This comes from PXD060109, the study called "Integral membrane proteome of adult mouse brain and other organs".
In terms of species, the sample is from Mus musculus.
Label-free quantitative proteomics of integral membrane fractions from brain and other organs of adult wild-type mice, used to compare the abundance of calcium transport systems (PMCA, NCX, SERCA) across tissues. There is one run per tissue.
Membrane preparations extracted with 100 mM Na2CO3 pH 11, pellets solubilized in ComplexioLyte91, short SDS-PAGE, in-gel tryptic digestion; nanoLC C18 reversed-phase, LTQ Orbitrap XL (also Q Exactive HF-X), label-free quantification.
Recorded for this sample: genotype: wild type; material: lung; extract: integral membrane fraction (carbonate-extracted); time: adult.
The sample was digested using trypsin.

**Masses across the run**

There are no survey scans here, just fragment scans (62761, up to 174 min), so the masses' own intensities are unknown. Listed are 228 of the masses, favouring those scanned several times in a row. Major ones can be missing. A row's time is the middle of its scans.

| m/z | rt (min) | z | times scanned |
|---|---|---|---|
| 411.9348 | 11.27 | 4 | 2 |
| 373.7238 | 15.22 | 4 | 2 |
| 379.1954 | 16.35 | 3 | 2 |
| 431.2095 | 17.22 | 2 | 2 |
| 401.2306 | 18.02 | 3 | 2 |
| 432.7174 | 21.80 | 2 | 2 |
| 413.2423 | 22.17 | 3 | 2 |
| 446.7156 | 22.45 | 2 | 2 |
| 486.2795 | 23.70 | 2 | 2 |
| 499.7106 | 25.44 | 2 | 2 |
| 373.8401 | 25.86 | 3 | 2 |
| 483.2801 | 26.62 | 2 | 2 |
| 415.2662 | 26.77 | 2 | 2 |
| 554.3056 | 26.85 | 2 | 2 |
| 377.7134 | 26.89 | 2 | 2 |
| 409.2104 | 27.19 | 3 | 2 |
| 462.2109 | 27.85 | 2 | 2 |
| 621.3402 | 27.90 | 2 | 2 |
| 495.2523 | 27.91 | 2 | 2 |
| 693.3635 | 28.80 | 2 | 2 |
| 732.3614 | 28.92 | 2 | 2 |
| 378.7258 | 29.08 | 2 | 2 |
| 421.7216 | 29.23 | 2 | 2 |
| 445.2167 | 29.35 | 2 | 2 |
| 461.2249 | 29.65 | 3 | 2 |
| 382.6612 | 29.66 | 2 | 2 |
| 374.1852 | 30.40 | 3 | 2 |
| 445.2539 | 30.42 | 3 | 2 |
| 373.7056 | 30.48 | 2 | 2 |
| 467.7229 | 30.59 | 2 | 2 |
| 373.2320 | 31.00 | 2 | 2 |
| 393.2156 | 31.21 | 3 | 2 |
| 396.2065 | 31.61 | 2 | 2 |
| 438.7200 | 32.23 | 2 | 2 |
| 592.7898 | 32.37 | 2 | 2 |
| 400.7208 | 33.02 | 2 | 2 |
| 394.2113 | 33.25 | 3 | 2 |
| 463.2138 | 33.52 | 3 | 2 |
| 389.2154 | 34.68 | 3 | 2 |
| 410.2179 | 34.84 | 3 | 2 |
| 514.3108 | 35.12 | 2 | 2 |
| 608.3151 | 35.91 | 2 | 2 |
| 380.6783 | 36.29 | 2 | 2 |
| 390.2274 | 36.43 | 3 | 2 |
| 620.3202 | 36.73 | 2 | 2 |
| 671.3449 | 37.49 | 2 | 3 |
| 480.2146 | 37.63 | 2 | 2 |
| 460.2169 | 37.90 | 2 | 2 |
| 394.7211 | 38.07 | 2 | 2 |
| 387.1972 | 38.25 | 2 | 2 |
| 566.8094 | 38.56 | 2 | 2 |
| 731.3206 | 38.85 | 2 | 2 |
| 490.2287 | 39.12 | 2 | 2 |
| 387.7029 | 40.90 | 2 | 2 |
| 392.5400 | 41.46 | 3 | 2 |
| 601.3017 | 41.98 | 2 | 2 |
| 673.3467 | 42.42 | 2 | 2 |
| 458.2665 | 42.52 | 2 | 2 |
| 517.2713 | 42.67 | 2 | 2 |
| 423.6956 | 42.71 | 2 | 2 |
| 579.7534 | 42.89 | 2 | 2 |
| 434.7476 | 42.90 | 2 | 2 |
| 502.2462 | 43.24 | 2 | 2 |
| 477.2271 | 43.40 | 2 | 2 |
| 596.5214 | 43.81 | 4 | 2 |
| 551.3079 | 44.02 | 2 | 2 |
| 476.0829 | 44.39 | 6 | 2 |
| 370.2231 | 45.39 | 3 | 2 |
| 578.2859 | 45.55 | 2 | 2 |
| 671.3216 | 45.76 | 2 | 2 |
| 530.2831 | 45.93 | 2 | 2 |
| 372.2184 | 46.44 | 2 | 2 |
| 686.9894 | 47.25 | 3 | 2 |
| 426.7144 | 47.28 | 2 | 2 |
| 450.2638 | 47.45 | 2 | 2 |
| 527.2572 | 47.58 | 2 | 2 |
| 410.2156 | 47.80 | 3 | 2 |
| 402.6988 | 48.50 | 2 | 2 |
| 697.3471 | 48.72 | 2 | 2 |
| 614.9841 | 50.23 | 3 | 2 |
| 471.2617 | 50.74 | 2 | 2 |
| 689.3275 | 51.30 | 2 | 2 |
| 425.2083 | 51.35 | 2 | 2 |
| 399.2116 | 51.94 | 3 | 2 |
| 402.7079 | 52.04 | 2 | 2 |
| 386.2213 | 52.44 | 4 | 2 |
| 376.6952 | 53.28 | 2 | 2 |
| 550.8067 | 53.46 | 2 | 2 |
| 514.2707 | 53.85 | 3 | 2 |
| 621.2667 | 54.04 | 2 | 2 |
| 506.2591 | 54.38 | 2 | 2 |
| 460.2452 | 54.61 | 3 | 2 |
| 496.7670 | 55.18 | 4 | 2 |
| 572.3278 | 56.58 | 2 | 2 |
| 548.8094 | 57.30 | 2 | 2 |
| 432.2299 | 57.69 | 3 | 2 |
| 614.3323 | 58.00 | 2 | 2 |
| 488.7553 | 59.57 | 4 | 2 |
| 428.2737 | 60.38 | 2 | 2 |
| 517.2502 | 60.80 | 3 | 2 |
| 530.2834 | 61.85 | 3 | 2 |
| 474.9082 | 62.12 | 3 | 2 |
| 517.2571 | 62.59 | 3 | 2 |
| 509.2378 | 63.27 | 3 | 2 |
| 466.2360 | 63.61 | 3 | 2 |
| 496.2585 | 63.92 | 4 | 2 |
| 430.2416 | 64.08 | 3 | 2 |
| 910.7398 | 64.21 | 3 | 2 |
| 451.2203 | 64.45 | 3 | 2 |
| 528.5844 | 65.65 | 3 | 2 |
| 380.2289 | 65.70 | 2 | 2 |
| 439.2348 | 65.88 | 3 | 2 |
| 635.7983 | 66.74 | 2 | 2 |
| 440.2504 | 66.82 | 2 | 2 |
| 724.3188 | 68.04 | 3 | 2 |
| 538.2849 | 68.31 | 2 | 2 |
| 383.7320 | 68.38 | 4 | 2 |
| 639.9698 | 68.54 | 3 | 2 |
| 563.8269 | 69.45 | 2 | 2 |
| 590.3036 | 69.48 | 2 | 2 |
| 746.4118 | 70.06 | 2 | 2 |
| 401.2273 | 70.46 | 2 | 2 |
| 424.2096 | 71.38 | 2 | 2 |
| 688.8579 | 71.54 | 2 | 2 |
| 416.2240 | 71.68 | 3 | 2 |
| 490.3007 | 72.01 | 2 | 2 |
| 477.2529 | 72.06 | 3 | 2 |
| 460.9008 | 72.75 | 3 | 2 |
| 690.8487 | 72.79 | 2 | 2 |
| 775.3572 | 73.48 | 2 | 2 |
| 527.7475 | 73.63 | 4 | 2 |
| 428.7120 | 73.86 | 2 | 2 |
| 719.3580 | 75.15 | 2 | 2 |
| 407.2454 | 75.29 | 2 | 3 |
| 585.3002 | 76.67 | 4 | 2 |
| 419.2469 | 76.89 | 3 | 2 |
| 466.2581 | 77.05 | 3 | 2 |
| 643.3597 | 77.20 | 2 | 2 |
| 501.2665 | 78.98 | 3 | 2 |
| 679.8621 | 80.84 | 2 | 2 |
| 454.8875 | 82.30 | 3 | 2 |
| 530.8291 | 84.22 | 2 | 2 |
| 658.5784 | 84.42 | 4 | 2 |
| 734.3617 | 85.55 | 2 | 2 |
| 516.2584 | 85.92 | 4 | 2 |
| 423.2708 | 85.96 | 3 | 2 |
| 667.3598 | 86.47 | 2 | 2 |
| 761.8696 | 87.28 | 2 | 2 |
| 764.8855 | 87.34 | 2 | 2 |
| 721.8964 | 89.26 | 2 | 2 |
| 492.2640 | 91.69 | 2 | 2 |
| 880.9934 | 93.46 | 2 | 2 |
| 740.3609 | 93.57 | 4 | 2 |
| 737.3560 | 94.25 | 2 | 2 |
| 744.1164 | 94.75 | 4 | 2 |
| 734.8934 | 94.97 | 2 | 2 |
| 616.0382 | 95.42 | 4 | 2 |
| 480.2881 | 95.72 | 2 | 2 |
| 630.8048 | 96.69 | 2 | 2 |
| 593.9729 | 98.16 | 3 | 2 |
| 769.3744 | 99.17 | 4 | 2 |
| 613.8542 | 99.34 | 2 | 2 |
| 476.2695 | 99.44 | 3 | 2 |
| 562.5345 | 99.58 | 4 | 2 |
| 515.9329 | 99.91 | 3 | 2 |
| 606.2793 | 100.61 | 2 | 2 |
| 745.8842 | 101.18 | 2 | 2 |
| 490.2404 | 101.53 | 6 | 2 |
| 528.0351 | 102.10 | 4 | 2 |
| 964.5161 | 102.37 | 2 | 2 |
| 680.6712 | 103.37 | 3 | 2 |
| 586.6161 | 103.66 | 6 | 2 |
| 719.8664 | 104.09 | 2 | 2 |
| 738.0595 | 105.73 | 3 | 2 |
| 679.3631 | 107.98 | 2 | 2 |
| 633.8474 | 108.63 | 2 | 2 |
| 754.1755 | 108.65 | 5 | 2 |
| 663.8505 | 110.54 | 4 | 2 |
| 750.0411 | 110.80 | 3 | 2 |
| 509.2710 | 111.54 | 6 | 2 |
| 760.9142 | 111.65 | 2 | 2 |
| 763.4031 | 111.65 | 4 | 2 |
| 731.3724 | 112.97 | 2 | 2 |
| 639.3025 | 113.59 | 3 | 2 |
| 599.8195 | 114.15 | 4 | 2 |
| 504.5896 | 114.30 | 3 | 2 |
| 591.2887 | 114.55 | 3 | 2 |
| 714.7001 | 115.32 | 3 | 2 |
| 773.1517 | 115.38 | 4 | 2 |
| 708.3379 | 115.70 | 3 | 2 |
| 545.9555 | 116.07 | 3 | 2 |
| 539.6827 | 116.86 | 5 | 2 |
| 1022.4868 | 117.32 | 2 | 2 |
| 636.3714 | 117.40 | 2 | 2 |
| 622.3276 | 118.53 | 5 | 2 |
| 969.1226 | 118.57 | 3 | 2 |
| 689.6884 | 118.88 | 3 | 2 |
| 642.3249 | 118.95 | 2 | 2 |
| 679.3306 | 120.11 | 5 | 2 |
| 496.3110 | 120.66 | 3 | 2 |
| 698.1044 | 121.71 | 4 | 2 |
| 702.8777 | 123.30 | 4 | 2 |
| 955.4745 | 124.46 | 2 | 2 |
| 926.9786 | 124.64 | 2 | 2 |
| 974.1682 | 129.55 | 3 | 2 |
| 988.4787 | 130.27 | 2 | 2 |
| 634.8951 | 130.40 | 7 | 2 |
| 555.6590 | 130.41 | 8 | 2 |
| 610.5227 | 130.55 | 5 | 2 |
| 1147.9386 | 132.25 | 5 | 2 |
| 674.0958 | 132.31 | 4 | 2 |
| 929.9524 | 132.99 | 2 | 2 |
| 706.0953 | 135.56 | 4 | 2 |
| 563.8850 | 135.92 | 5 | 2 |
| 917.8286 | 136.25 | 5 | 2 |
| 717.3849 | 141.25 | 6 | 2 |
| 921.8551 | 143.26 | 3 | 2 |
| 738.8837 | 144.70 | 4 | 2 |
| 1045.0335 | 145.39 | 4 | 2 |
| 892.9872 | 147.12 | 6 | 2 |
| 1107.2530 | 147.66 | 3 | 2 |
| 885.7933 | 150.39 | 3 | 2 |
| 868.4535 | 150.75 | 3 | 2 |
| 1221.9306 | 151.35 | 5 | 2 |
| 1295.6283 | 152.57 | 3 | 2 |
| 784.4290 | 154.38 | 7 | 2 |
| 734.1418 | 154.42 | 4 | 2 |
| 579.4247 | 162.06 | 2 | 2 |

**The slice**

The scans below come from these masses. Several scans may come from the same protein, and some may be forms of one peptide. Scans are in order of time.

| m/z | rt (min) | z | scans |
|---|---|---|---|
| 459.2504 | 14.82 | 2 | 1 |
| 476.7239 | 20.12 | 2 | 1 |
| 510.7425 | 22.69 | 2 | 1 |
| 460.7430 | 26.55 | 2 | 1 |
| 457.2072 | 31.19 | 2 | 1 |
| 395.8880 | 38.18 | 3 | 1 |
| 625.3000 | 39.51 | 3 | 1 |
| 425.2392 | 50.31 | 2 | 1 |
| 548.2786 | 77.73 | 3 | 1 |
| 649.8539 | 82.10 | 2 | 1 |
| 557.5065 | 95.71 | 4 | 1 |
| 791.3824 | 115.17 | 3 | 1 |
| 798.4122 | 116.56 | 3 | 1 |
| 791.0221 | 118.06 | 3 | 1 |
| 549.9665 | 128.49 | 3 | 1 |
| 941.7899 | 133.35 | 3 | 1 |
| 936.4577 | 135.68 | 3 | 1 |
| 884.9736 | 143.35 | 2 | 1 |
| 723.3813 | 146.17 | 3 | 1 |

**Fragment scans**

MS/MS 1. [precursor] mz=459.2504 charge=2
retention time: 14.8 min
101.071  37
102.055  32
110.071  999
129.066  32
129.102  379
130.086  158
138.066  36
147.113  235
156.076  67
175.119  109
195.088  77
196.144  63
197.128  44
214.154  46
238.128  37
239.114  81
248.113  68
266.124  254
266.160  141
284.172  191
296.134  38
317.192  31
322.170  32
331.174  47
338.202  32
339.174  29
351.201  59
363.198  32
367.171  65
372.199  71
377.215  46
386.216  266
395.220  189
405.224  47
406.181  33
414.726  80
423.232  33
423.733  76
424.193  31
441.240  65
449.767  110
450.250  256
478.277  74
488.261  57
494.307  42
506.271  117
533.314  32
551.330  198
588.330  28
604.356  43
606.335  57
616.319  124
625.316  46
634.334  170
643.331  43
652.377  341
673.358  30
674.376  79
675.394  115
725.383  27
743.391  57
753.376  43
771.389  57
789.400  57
Fragment annotation: 101.071 = a2+ | 110.071 = H immonium | 129.066 = b2+ | 129.102 = y1-H2O+ | 130.086 = y1-NH3+ | 147.113 = y1+ | 195.088 = int(GH) | 238.128 = a3+ | 239.114 = int(HT) | 248.113 = b3-H2O+ | 266.124 = b3+ | 266.160 = y2-H2O+ | 284.172 = y2+ | 296.134 = int(GHT) | 339.174 = a4+ | 367.171 = b4+ | 386.216 = y7-H2O++ | 395.220 = y7++ | 405.224 = int(GPLH) | 406.181 = b5-H2O+ | 414.726 = y8-H2O++ | 423.733 = y8++ | 424.193 = b5+ | 450.250 = precursor-H2O++ | 494.307 = y4+ | 551.330 = y5+ | 606.335 = a7+ | 616.319 = b7-H2O+ | 634.334 = b7+ | 652.377 = y6+ | 743.391 = a8+ | 753.376 = b8-H2O+ | 771.389 = b8+
Candidates, best first:
1) AGHTGPLHK	confident
From: Angiotensin-converting enzyme (Ace, P09470)

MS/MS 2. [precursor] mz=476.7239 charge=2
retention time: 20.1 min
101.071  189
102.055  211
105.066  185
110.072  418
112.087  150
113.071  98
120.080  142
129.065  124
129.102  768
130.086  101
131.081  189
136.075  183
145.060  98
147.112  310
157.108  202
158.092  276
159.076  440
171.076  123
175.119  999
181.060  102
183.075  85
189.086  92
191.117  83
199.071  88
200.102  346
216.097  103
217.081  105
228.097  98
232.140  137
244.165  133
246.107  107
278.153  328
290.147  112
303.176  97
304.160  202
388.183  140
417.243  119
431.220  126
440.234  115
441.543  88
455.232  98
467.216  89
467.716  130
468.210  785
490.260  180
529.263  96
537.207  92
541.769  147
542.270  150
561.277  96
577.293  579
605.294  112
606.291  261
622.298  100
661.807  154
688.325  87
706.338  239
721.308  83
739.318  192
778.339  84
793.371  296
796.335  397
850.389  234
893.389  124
Fragment annotation: 112.087 = R-NH3 immonium | 136.075 = Y immonium | 157.108 = y1-H2O+ | 158.092 = y1-NH3+ | 175.119 = y1+ | 232.140 = y2+ | 467.716 = precursor-H2O++ | 468.210 = precursor-NH3++ | 561.277 = b5+ | 721.308 = b6+ | 739.318 = y6+ | 796.335 = y7+
Candidates, best first:
1) RGPSYC[Carbamidomethyl]GR	fairly confident
From: Dysferlin (Dysf, Q9ESD7)
Further peaks fit a co-eluting peptide: TGSESSIDR, charge 2, m/z 476.22; its peaks: 159.076 = b2+ | 246.107 = b3+ | 290.147 = y2+ | 490.260 = y4+ | 577.293 = y5+ | 706.338 = y6+ | 793.371 = y7+ | 850.389 = y8+

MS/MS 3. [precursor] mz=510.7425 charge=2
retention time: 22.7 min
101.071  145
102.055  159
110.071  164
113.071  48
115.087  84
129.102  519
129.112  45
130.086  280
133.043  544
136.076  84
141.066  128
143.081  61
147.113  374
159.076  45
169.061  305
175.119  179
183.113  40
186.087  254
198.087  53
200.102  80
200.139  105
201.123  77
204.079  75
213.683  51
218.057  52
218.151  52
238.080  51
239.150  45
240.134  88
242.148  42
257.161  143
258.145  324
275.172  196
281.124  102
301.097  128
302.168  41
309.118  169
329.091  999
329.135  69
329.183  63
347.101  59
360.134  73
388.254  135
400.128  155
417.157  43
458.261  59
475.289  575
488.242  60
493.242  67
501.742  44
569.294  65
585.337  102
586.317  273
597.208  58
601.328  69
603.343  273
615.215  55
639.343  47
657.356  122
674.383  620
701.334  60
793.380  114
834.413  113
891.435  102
Fragment annotation: 101.071 = Q immonium | 102.055 = a1+ | 129.102 = y1-H2O+ | 130.086 = y1-NH3+ | 133.043 = C(cam) immonium | 147.113 = y1+ | 159.076 = a2+ | 169.061 = b2-H2O+ | 183.113 = int(SL-H2O) | 200.102 = int(AQ) | 201.123 = int(SL) | 218.057 = int(GC[Carbamidomethyl]) | 242.148 = int(LQ) | 257.161 = y2-H2O+ | 258.145 = y2-NH3+ | 275.172 = y2+ | 329.091 = b3-H2O+ | 329.183 = y6-NH3++ | 347.101 = b3+ | 360.134 = int(C[Carbamidomethyl]AQ) | 388.254 = y3+ | 400.128 = b4-H2O+ | 417.157 = int(GC[Carbamidomethyl]AQ) | 458.261 = y4-NH3+ | 475.289 = y4+ | 585.337 = y5-H2O+ | 586.317 = y5-NH3+ | 603.343 = y5+ | 615.215 = b6-H2O+ | 657.356 = y6-NH3+ | 674.383 = y6+ | 834.413 = y7+ | 891.435 = y8+
Candidates, best first:
1) EGC[Carbamidomethyl]AQSLQK	confident
From: Leukocyte antigen CD37 (Cd37, Q61470)

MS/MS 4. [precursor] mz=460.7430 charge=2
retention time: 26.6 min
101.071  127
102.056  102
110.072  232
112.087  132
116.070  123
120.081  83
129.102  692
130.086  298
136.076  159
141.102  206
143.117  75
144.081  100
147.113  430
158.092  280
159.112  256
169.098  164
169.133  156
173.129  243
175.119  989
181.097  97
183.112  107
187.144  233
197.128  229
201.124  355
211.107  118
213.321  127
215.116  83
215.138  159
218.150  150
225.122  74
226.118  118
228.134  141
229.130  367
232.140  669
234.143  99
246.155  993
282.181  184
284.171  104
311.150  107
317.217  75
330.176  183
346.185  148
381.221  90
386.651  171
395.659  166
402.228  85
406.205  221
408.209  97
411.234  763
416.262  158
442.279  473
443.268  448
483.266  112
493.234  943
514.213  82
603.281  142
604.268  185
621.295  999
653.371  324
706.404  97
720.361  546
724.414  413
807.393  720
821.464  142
Fragment annotation: 101.071 = Q immonium | 112.087 = R-NH3 immonium | 158.092 = y1-NH3+ | 173.129 = a2+ | 175.119 = y1+ | 183.112 = b2-H2O+ | 201.124 = b2+ | 282.181 = b3-H2O+ | 311.150 = y6++ | 406.205 = y4+ | 493.234 = y5+ | 603.281 = y6-H2O+ | 604.268 = y6-NH3+ | 621.295 = y6+ | 720.361 = y7+ | 807.393 = y8+
Candidates, best first:
1) LSVQSSGSR	confident
From: Exocyst complex component 1 (Exoc1, Q8R3S6)

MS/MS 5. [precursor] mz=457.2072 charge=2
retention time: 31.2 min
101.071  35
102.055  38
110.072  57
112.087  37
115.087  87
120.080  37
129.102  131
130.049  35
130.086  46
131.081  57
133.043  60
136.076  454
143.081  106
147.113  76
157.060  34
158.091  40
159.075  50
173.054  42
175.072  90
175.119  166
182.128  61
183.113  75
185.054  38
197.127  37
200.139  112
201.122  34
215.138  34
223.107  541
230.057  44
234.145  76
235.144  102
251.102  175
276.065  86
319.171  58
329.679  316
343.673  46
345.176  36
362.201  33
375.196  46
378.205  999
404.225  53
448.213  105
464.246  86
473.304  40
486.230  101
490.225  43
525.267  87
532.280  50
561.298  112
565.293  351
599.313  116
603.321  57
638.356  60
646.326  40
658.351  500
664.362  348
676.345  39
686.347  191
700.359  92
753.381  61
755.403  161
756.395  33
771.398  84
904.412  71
Fragment annotation: 101.071 = Q immonium | 129.102 = y1-H2O+ | 130.086 = y1-NH3+ | 133.043 = a1+ | 136.076 = Y immonium | 147.113 = y1+ | 234.145 = y2+ | 276.065 = b2+ | 345.176 = y3-NH3+ | 362.201 = y3+ | 525.267 = y4+ | 638.356 = y5+ | 753.381 = y6+
Candidates, best first:
1) C[Carbamidomethyl]DIYQSK	fairly confident
From: Angiotensin-converting enzyme (Ace, P09470)

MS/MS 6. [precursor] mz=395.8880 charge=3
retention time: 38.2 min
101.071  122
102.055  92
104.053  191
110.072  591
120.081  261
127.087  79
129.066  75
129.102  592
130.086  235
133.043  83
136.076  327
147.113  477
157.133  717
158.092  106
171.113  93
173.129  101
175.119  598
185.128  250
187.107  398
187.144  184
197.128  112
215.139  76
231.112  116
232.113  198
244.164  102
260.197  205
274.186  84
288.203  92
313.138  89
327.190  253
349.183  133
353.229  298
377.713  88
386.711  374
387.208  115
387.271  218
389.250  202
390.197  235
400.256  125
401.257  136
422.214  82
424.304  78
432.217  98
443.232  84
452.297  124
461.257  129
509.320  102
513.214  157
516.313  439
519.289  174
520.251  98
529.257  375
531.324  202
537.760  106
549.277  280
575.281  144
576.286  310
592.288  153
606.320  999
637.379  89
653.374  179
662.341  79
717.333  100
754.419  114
Fragment annotation: 101.071 = Q immonium | 133.043 = C(cam) immonium | 158.092 = y1-NH3+ | 175.119 = y1+ | 288.203 = y2+ | 353.229 = b3+ | 389.250 = y3+ | 390.197 = b7-H2O++ | 424.304 = a4+ | 452.297 = b4+ | 509.320 = b5+ | 549.277 = y4+ | 637.379 = b6+ | 717.333 = y6-NH3+
Candidates, best first:
1) RPVVGQC[Carbamidomethyl]TIR	confident
From: Dysferlin (Dysf, Q9ESD7)
Further peaks fit a co-eluting peptide: KGDMTHELVR, charge 3, m/z 395.87; its peaks: 274.186 = y2+ | 387.271 = y3+ | 516.313 = y4+ | 653.374 = y5+ | 754.419 = y6+

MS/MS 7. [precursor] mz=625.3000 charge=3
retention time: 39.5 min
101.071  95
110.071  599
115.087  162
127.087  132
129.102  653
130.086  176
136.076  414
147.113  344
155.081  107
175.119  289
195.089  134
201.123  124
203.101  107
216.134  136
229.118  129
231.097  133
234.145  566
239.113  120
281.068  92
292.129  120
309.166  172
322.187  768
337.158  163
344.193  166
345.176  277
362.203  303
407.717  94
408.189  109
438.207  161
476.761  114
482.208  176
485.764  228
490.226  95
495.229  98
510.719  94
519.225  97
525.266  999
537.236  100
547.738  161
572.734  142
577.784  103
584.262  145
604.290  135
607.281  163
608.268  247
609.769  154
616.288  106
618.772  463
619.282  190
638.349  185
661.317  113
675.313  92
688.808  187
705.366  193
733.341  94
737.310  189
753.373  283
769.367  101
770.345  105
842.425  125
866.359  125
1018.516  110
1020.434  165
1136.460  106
Against scan 5, this peptide measures about 960.48 Da heavier. Shared peaks include that scan's y1+, y2+, y3+, y4+, y5+ and y6+.
Fragment annotation: 101.071 = Q immonium | 110.071 = H immonium | 115.087 = a2+ | 127.087 = int(GP-CO) | 129.102 = y1-H2O+ | 130.086 = y1-NH3+ | 136.076 = Y immonium | 147.113 = y1+ | 155.081 = int(GP) | 195.089 = int(GH) | 201.123 = int(DI-CO) | 216.134 = y2-H2O+ | 229.118 = int(DI) | 234.145 = y2+ | 239.113 = b6-H2O++ | 292.129 = int(YQ) | 309.166 = a4+ | 337.158 = b4+ | 344.193 = y3-H2O+ | 345.176 = y3-NH3+ | 362.203 = y3+ | 438.207 = b5+ | 476.761 = b10-H2O++ | 485.764 = b10++ | 495.229 = b6+ | 525.266 = y4+ | 609.769 = b12-H2O++ | 618.772 = b12++ | 638.349 = y5+ | 675.313 = b13++ | 705.366 = b8+ | 753.373 = y6+ | 769.367 = y13++ | 842.425 = b9+
Candidates, best first:
1) AAGHTGPLHKC[Trioxidation]DIYQSK	fairly confident
From: Angiotensin-converting enzyme (Ace, P09470)

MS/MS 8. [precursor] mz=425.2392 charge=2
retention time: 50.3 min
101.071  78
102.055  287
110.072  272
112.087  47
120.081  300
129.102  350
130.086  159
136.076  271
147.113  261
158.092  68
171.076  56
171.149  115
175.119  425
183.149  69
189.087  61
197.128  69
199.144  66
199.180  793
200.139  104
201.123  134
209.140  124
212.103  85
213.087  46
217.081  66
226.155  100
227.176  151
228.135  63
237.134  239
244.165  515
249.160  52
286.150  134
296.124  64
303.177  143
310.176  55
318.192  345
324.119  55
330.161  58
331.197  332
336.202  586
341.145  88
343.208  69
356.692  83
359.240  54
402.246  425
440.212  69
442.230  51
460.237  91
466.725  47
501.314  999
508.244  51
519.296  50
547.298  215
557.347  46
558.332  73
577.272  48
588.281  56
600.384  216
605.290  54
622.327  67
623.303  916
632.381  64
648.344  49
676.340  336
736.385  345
Fragment annotation: 102.055 = E immonium | 129.102 = y1-H2O+ | 130.086 = y1-NH3+ | 136.076 = Y immonium | 147.113 = y1+ | 199.180 = a2+ | 226.155 = y2-H2O+ | 227.176 = b2+ | 244.165 = y2+ | 331.197 = y3+ | 442.230 = y4-H2O+ | 460.237 = y4+ | 605.290 = y5-H2O+ | 623.303 = y5+ | 736.385 = y6+
Candidates, best first:
1) LLYESPK	confident
From: Antigen peptide transporter 1 (Tap1, P21958)
Further peaks fit a co-eluting peptide: HVVPNEVVVQR, charge 3, m/z 425.91; its peaks: 175.119 = y1+ | 237.134 = b2+ | 303.177 = y2+ | 336.202 = b3+ | 402.246 = y3+ | 501.314 = y4+ | 547.298 = b5+ | 600.384 = y5+ | 676.340 = b6+

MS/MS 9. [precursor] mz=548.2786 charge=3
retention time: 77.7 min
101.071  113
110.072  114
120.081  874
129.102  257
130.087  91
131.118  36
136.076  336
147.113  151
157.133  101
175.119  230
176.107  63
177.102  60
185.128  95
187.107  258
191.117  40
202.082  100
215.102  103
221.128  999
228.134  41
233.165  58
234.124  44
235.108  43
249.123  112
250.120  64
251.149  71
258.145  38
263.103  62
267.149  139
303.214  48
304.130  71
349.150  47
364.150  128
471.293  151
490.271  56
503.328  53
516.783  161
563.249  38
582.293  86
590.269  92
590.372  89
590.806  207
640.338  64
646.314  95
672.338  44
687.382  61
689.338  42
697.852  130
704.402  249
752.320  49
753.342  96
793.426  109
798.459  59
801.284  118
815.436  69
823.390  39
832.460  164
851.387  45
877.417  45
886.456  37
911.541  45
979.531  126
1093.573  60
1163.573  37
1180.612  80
Fragment annotation: 101.071 = Q immonium | 120.081 = F immonium | 175.119 = y1+ | 187.107 = int(VS) | 202.082 = int(SN) | 215.102 = int(DV) | 221.128 = a2+ | 235.108 = int(FD-CO) | 249.123 = b2+ | 263.103 = int(FD) | 303.214 = y2+ | 349.150 = int(SNF) | 364.150 = b3+ | 490.271 = y8++ | 503.328 = y4+ | 582.293 = y10-NH3++ | 590.806 = y10++ | 640.338 = y11++ | 687.382 = y6-NH3+ | 689.338 = y12-NH3++ | 697.852 = y12++ | 704.402 = y6+ | 815.436 = y7-NH3+ | 832.460 = y7+ | 979.531 = y8+ | 1093.573 = y9+ | 1163.573 = y10-NH3+ | 1180.612 = y10+
Candidates, best first:
1) TFDVSNFQNSSIKR	confident
From: Angiotensin-converting enzyme (Ace, P09470)

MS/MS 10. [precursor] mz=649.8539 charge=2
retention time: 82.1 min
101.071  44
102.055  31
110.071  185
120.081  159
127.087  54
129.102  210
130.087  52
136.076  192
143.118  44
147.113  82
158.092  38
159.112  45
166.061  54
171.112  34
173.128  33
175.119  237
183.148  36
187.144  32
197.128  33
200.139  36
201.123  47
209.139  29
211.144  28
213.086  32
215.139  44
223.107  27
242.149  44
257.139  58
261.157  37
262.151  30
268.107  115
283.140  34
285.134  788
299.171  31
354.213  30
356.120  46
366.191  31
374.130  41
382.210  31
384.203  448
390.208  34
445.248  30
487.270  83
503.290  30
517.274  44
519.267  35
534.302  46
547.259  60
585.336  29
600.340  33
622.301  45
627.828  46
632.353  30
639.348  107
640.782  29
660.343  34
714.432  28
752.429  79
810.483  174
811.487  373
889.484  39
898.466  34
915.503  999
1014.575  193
Fragment annotation: 110.071 = H immonium | 120.081 = F immonium | 136.076 = Y immonium | 158.092 = y1-NH3+ | 175.119 = y1+ | 197.128 = int(VP) | 257.139 = a2+ | 283.140 = int(PAN) | 285.134 = b2+ | 366.191 = b3-H2O+ | 382.210 = int(VPAN) | 384.203 = b3+ | 517.274 = y4-NH3+ | 534.302 = y4+ | 915.503 = y8+ | 1014.575 = y9+
Candidates, best first:
1) FHVPANVPYVR	fairly confident
From: Angiotensin-converting enzyme (Ace, P09470)

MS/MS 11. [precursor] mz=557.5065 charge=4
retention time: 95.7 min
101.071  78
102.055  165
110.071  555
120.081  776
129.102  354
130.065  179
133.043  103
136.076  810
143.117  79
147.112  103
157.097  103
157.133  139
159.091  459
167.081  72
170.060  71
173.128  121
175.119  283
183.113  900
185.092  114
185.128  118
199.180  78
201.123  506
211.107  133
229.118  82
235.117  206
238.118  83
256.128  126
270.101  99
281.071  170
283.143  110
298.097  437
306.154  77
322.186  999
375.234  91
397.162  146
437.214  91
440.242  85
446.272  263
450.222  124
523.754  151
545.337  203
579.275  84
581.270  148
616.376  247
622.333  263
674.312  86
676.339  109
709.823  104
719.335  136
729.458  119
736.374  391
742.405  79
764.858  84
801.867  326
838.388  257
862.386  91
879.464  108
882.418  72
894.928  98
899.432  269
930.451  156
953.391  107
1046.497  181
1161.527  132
Fragment annotation: 102.055 = a1+ | 110.071 = H immonium | 120.081 = F immonium | 133.043 = C(cam) immonium | 136.076 = Y immonium | 157.097 = int(PS-CO) | 159.091 = W immonium | 167.081 = int(PS-H2O) | 175.119 = y1+ | 185.092 = int(PS) | 201.123 = a2+ | 211.107 = b2-H2O+ | 229.118 = b2+ | 235.117 = int(HP) | 238.118 = int(PSA-H2O) | 256.128 = int(PSA) | 270.101 = int(C[Carbamidomethyl]H-CO) | 298.097 = int(C[Carbamidomethyl]H) | 322.186 = y2+ | 397.162 = int(VC[Carbamidomethyl]H) | 437.214 = y3+ | 450.222 = y7++ | 523.754 = y8++ | 581.270 = y9++ | 622.333 = y5+ | 674.312 = y10++ | 709.823 = y11++ | 719.335 = y6-NH3+ | 736.374 = y6+ | 801.867 = y13++ | 862.386 = b8-H2O+ | 882.418 = y7-NH3+ | 899.432 = y7+ | 1046.497 = y8+ | 1161.527 = y9+
Candidates, best first:
1) EVVC[Carbamidomethyl]HPSAWDFYNGKDFR	confident
From: Angiotensin-converting enzyme (Ace, P09470)

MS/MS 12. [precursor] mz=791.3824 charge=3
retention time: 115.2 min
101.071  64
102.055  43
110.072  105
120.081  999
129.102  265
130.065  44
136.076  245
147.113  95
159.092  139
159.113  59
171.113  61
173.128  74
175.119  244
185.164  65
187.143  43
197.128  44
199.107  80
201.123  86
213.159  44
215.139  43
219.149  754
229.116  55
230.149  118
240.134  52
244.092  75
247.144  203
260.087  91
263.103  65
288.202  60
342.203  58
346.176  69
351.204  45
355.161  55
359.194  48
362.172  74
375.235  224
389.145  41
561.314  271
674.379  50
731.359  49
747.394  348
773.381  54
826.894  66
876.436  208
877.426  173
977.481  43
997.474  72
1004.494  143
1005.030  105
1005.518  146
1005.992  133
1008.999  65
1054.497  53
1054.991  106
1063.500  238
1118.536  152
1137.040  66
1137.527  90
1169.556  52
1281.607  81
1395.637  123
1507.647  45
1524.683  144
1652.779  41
Fragment annotation: 101.071 = Q immonium | 102.055 = E immonium | 120.081 = F immonium | 136.076 = Y immonium | 159.092 = W immonium | 173.128 = int(SI-CO) | 175.119 = y1+ | 187.143 = int(IT-CO) | 197.128 = int(IT-H2O) | 201.123 = int(SI) | 215.139 = int(IT) | 219.149 = a2+ | 230.149 = int(TK) | 244.092 = int(EN) | 247.144 = b2+ | 260.087 = int(DGS) | 263.103 = int(FD) | 288.202 = y2+ | 359.194 = int(TKE) | 362.172 = b3+ | 375.235 = y3+ | 561.314 = y4+ | 747.394 = y5+ | 826.894 = y12++ | 876.436 = y6+ | 877.426 = y13++ | 997.474 = y16-NH3++ | 1004.494 = y7+ | 1005.992 = y16++ | 1054.497 = y17-H2O++ | 1054.991 = y17-NH3++ | 1063.500 = y17++ | 1118.536 = y8+ | 1137.040 = y18++ | 1281.607 = y9+ | 1395.637 = y10+ | 1507.647 = y11-NH3+ | 1524.683 = y11+ | 1652.779 = y12+
Candidates, best first:
1) VFDGSITKENYNQEWWSLR	confident
From: Angiotensin-converting enzyme (Ace, P09470)

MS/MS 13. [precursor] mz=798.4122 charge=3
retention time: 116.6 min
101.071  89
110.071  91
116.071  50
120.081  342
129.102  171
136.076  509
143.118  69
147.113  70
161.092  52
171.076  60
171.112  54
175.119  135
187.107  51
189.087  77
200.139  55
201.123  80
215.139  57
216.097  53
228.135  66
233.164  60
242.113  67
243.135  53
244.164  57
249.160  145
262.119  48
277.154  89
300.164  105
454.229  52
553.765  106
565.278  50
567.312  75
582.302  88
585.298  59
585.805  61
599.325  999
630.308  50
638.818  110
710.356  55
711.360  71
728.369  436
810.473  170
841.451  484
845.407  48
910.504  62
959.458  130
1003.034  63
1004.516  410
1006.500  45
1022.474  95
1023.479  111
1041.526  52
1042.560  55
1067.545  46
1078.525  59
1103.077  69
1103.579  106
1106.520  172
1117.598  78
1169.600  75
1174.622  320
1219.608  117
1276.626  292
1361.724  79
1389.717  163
Fragment annotation: 101.071 = Q immonium | 120.081 = F immonium | 136.076 = Y immonium | 143.118 = int(LG-CO) | 161.092 = a2+ | 171.076 = b2-H2O+ | 171.112 = int(LG) | 175.119 = y1+ | 189.087 = b2+ | 215.139 = int(LE-CO) | 242.113 = b3-H2O+ | 243.135 = int(LE) | 249.160 = int(LY-CO) | 262.119 = int(NF) | 277.154 = int(LY) | 300.164 = y5++ | 553.765 = b10++ | 582.302 = y5-NH3+ | 599.325 = y5+ | 630.308 = b12-NH3++ | 638.818 = b12++ | 710.356 = y6-H2O+ | 728.369 = y6+ | 841.451 = y7+ | 845.407 = b8+ | 959.458 = b9+ | 1003.034 = y17++ | 1004.516 = y8+ | 1078.525 = a10+ | 1103.077 = y19++ | 1103.579 = y19++ isotope | 1106.520 = b10+ | 1117.598 = y9+ | 1174.622 = y10+ | 1219.608 = b11+ | 1276.626 = b12+ | 1361.724 = a13+ | 1389.717 = b13+
Candidates, best first:
1) STAESNRVNFLGLYLEPQQAR	confident
From: Angiotensin-converting enzyme (Ace, P09470)

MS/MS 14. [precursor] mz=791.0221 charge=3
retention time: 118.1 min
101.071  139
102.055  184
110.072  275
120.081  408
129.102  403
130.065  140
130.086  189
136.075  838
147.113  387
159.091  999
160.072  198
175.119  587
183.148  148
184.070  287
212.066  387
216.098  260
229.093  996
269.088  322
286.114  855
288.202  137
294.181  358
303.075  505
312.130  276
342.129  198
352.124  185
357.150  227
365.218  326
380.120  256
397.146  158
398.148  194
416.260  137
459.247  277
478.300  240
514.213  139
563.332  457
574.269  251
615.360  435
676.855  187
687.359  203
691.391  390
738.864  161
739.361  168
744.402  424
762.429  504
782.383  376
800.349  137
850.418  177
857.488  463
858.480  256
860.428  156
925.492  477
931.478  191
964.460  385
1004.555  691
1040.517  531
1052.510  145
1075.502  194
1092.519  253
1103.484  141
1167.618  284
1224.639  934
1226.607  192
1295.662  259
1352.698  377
Fragment annotation: 101.071 = Q immonium | 102.055 = E immonium | 120.081 = F immonium | 136.075 = Y immonium | 159.091 = W immonium | 175.119 = y1+ | 216.098 = b2+ | 288.202 = y2+ | 342.129 = int(PDE) | 416.260 = y3+ | 514.213 = int(PDETA) | 563.332 = y4+ | 691.391 = y5+ | 762.429 = y6+ | 800.349 = b8+ | 925.492 = y7+ | 1040.517 = y8+ | 1226.607 = y9+
Candidates, best first:
1) TNPDETAAEESWDYAQFQLR	confident
From: Leukocyte antigen CD37 (Cd37, Q61470)
Further peaks fit a co-eluting peptide: NNGAGYFLEHLAFK, charge 2, m/z 790.90; its peaks: 147.113 = y1+ | 229.093 = b2+ | 286.114 = b3+ | 294.181 = y2+ | 357.150 = b4+ | 365.218 = y3+ | 615.360 = y5+ | 744.402 = y6+ | 857.488 = y7+ | 1004.555 = y8+ | 1167.618 = y9+ | 1224.639 = y10+ | 1352.698 = y12+

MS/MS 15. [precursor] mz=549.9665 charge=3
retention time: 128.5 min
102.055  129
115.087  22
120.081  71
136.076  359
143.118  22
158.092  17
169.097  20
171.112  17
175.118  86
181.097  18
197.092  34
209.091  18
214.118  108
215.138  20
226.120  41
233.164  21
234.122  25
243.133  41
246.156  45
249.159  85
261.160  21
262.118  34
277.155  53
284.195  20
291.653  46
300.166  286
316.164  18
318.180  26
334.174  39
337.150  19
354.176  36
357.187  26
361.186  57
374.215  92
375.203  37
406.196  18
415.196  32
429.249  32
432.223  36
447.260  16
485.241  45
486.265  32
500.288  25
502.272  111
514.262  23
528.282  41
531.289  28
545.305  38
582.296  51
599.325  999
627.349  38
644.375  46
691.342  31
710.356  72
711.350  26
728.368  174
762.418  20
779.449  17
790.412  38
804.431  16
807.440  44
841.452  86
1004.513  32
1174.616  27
Compared with scan 13, the neutral mass is about 745.34 Da lighter. Recurring here: that scan's y1+, y5+, y5++, y6+, y7+, y8+ and y10+. Shifted by that mass: that scan's b9+ to 214.118 (b2+ here), b10+ to 361.186 (b3+ here), b12+ to 531.289 (b5+ here), b13+ to 644.375 (b6+ here).
Fragment annotation: 102.055 = E immonium | 120.081 = F immonium | 136.076 = Y immonium | 143.118 = int(LG-CO) | 158.092 = y1-NH3+ | 171.112 = int(LG) | 175.118 = y1+ | 197.092 = b2-NH3+ | 214.118 = b2+ | 215.138 = int(LE-CO) | 226.120 = int(PQ) | 233.164 = int(FL-CO) | 234.122 = int(NF-CO) | 243.133 = int(LE) | 246.156 = y2+ | 249.159 = int(LY-CO) | 261.160 = int(FL) | 262.118 = int(NF) | 277.155 = int(LY) | 284.195 = int(LGL) | 291.653 = y5-NH3++ | 300.166 = y5++ | 318.180 = int(FLG) | 334.174 = int(GLY) | 354.176 = int(PQQ) | 357.187 = y3-NH3+ | 361.186 = b3+ | 374.215 = y3+ | 375.203 = int(NFL) | 406.196 = int(YLE) | 432.223 = int(NFLG) | 447.260 = int(LGLY) | 485.241 = y4-NH3+ | 502.272 = y4+ | 514.262 = b5-NH3+ | 531.289 = b5+ | 582.296 = y5-NH3+ | 599.325 = y5+ | 627.349 = b6-NH3+ | 644.375 = b6+ | 710.356 = y6-H2O+ | 728.368 = y6+ | 779.449 = a7+ | 790.412 = b7-NH3+ | 807.440 = b7+ | 841.452 = y7+ | 1004.513 = y8+ | 1174.616 = y10+
Candidates, best first:
1) VNFLGLYLEPQQAR	confident
From: Angiotensin-converting enzyme (Ace, P09470)

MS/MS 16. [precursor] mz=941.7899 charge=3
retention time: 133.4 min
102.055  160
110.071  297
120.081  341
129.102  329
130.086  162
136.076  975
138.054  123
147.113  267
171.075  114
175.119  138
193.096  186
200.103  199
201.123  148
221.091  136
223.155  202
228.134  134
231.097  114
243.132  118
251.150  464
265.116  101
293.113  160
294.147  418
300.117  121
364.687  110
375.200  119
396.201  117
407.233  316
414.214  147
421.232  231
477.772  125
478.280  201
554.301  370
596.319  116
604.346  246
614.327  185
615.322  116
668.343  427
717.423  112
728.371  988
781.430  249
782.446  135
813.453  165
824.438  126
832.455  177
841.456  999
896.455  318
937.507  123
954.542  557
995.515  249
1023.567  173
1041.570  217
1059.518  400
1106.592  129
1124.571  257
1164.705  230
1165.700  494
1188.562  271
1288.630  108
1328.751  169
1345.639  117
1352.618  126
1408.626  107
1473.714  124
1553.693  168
Fragment annotation: 102.055 = E immonium | 110.071 = H immonium | 120.081 = F immonium | 129.102 = y1-H2O+ | 130.086 = y1-NH3+ | 136.076 = Y immonium | 147.113 = y1+ | 193.096 = int(GY-CO) | 201.123 = int(SL) | 221.091 = int(GY) | 223.155 = a2+ | 228.134 = int(LN) | 231.097 = int(TE) | 251.150 = b2+ | 265.116 = int(YE-CO) | 293.113 = int(YE) | 294.147 = y2+ | 364.687 = b6++ | 375.200 = int(INF) | 396.201 = b3-H2O+ | 407.233 = y3+ | 414.214 = b3+ | 421.232 = b7++ | 477.772 = b8++ | 554.301 = y4+ | 596.319 = b5-H2O+ | 604.346 = y5-CH4SO+ | 614.327 = b5+ | 668.343 = y5+ | 728.371 = b6+ | 781.430 = y6+ | 824.438 = b7-NH3+ | 832.455 = y7-CH4SO+ | 841.456 = b7+ | 896.455 = y7+ | 937.507 = b8-NH3+ | 954.542 = b8+ | 995.515 = y8-CH4SO+ | 1023.567 = b9-H2O+ | 1041.570 = b9+ | 1059.518 = y8+ | 1188.562 = y9+
Candidates, best first:
1) HLYSLNLLSTEGSGYEYDINFLM[Oxidation]K	confident
From: Angiotensin-converting enzyme (Ace, P09470)

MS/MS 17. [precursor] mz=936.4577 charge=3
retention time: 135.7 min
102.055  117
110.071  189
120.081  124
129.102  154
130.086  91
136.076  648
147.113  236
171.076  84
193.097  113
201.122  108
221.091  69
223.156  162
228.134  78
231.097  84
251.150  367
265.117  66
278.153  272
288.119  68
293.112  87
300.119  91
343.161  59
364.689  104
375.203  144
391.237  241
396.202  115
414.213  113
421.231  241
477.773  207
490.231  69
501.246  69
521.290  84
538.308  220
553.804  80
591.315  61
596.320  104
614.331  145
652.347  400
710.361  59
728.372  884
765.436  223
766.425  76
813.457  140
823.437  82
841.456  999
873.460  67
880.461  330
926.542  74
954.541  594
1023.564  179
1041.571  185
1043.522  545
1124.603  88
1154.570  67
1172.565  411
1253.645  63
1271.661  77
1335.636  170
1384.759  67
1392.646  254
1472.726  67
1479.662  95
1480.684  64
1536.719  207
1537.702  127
Compared with scan 16, this peptide measures about 16.00 Da lighter. Shared peaks include that scan's b6+, b6++, b7+, b7++, b8+, b8++, b9+ and y1+. Shifted by that mass: that scan's y2+ to 278.153, y3+ to 391.237, y4+ to 538.308, y5+ to 652.347, y6+ to 765.436.
Fragment annotation: 102.055 = E immonium | 110.071 = H immonium | 120.081 = F immonium | 129.102 = y1-H2O+ | 130.086 = y1-NH3+ | 136.076 = Y immonium | 147.113 = y1+ | 193.097 = int(GY-CO) | 201.122 = int(SL) | 221.091 = int(GY) | 223.156 = a2+ | 228.134 = int(LN) | 231.097 = int(TE) | 251.150 = b2+ | 265.117 = int(YE-CO) | 278.153 = y2+ | 288.119 = int(TEG) | 293.112 = int(YE) | 343.161 = int(DIN) | 364.689 = b6++ | 375.203 = int(INF) | 391.237 = y3+ | 396.202 = b3-H2O+ | 414.213 = b3+ | 421.231 = b7++ | 477.773 = b8++ | 490.231 = int(DINF) | 501.246 = b4+ | 521.290 = b9++ | 538.308 = y4+ | 596.320 = b5-H2O+ | 614.331 = b5+ | 652.347 = y5+ | 710.361 = b6-H2O+ | 728.372 = b6+ | 765.436 = y6+ | 813.457 = a7+ | 823.437 = b7-H2O+ | 841.456 = b7+ | 880.461 = y7+ | 926.542 = a8+ | 954.541 = b8+ | 1023.564 = b9-H2O+ | 1041.571 = b9+ | 1043.522 = y8+ | 1124.603 = b10-H2O+ | 1172.565 = y9+ | 1253.645 = b11-H2O+ | 1271.661 = b11+ | 1335.636 = y10+ | 1392.646 = y11+ | 1472.726 = b14+
Candidates, best first:
1) HLYSLNLLSTEGSGYEYDINFLMK	confident
From: Angiotensin-converting enzyme (Ace, P09470)

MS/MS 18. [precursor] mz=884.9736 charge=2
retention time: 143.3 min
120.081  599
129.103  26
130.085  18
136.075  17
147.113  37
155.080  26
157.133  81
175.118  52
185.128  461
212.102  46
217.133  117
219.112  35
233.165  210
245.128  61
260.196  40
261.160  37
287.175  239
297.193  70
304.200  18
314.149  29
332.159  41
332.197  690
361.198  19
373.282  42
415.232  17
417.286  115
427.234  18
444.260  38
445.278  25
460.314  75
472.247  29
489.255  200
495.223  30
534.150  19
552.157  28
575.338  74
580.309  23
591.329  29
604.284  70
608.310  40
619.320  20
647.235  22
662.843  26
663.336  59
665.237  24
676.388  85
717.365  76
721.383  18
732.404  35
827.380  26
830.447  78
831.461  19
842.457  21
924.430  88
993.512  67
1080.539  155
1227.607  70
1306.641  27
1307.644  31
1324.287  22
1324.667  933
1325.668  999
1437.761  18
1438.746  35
Fragment annotation: 120.081 = F immonium | 136.075 = Y immonium | 157.133 = a2+ | 175.118 = y1+ | 185.128 = b2+ | 217.133 = int(PF-CO) | 219.112 = int(AF) | 233.165 = int(FI-CO) | 245.128 = int(PF) | 261.160 = int(FI) | 304.200 = a3+ | 314.149 = int(PFS-H2O) | 332.159 = int(PFS) | 332.197 = b3+ | 361.198 = y2+ | 417.286 = a4+ | 445.278 = b4+ | 489.255 = y3+ | 495.223 = int(PFSY) | 604.284 = y4+ | 608.310 = int(PFSYL) | 662.843 = y10++ | 717.365 = y5+ | 830.447 = y6+ | 993.512 = y7+ | 1080.539 = y8+ | 1227.607 = y9+ | 1306.641 = y10-H2O+ | 1307.644 = y10-NH3+ | 1324.667 = y10+ | 1325.668 = y10+ isotope | 1437.761 = y11+
Candidates, best first:
1) IAFIPFSYLIDQWR	confident
From: Angiotensin-converting enzyme (Ace, P09470)

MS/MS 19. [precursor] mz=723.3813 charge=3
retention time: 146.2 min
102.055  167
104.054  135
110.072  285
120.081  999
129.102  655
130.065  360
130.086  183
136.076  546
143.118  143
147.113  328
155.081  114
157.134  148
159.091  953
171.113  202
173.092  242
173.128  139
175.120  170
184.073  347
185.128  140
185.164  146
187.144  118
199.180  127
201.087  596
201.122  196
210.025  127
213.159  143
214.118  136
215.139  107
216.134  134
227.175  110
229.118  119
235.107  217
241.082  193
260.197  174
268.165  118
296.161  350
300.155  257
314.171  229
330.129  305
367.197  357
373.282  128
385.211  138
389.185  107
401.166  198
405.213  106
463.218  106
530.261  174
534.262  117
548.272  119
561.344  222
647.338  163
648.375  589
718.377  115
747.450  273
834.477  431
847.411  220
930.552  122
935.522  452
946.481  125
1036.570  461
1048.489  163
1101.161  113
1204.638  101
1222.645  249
Fragment annotation: 102.055 = a1+ | 104.054 = M immonium | 129.102 = y1-H2O+ | 130.086 = y1-NH3+ | 136.076 = Y immonium | 143.118 = int(VA-CO) | 147.113 = y1+ | 157.134 = int(AL-CO) | 159.091 = W immonium | 171.113 = int(VA) | 173.092 = a2+ | 185.128 = int(AL) | 187.144 = y3++ | 199.180 = int(LL-CO) | 201.087 = b2+ | 201.122 = int(EV-CO) | 227.175 = int(LL) | 229.118 = int(EV) | 235.107 = int(AY) | 260.197 = y2+ | 296.161 = b3-H2O+ | 300.155 = int(VAE) | 314.171 = b3+ | 367.197 = b4-H2O+ | 373.282 = y3+ | 385.211 = b4+ | 389.185 = int(WTT) | 405.213 = int(AYVA) | 463.218 = int(YVAE) | 530.261 = b5-H2O+ | 548.272 = b5+ | 561.344 = y5+ | 647.338 = b6+ | 648.375 = y6+ | 718.377 = b7+ | 747.450 = y7+ | 834.477 = y8+ | 847.411 = b8+ | 935.522 = y9+ | 946.481 = b9+ | 1036.570 = y10+ | 1204.638 = y11-H2O+ | 1222.645 = y11+
Candidates, best first:
1) EALAYVAEVWTTSVSGMLLK	confident
From: Antigen peptide transporter 1 (Tap1, P21958)

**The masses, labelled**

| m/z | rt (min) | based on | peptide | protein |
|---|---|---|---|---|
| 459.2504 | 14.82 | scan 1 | AGHTGPLHK | Ace |
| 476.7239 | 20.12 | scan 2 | RGPSYC[Carbamidomethyl]GR | Dysf |
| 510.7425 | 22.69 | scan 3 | EGC[Carbamidomethyl]AQSLQK | Cd37 |
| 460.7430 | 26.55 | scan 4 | LSVQSSGSR | Exoc1 |
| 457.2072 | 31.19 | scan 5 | C[Carbamidomethyl]DIYQSK | Ace |
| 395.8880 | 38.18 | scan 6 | RPVVGQC[Carbamidomethyl]TIR | Dysf |
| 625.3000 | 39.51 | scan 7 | AAGHTGPLHKC[Trioxidation]DIYQSK | Ace |
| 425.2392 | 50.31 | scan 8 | LLYESPK | Tap1 |
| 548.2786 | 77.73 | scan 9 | TFDVSNFQNSSIKR | Ace |
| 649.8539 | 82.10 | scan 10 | FHVPANVPYVR | Ace |
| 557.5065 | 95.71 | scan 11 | EVVC[Carbamidomethyl]HPSAWDFYNGKDFR | Ace |
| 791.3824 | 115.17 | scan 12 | VFDGSITKENYNQEWWSLR | Ace |
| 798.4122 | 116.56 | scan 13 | STAESNRVNFLGLYLEPQQAR | Ace |
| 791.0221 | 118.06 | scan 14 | TNPDETAAEESWDYAQFQLR | Cd37 |
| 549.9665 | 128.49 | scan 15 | VNFLGLYLEPQQAR | Ace |
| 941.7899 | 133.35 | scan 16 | HLYSLNLLSTEGSGYEYDINFLM[Oxidation]K | Ace |
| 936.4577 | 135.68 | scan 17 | HLYSLNLLSTEGSGYEYDINFLMK | Ace |
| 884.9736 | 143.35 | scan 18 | IAFIPFSYLIDQWR | Ace |
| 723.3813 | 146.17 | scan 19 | EALAYVAEVWTTSVSGMLLK | Tap1 |

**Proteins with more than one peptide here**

- Scans 1, 5, 7, 9, 10, 11, 12, 13, 15, 16, 17 and 18: 11 peptides of Angiotensin-converting enzyme (Ace, P09470). These scans cover residues 711-724, 959-976, 1036-1059, 1065-1078, 1081-1099, 1122-1132, 1150-1166 and 1241-1261 of its 1312 residues.
- Scans 2 and 6: 2 peptides of Dysferlin (Dysf, Q9ESD7). These scans cover residues 829-836 and 1424-1433 of its 2090 residues.
- Scans 3 and 14: 2 peptides of Leukocyte antigen CD37 (Cd37, Q61470). These scans cover residues 132-151 and 228-236 of its 281 residues.
- Scans 8 and 19: 2 peptides of Antigen peptide transporter 1 (Tap1, P21958). These scans cover residues 380-399 and 660-666 of its 724 residues.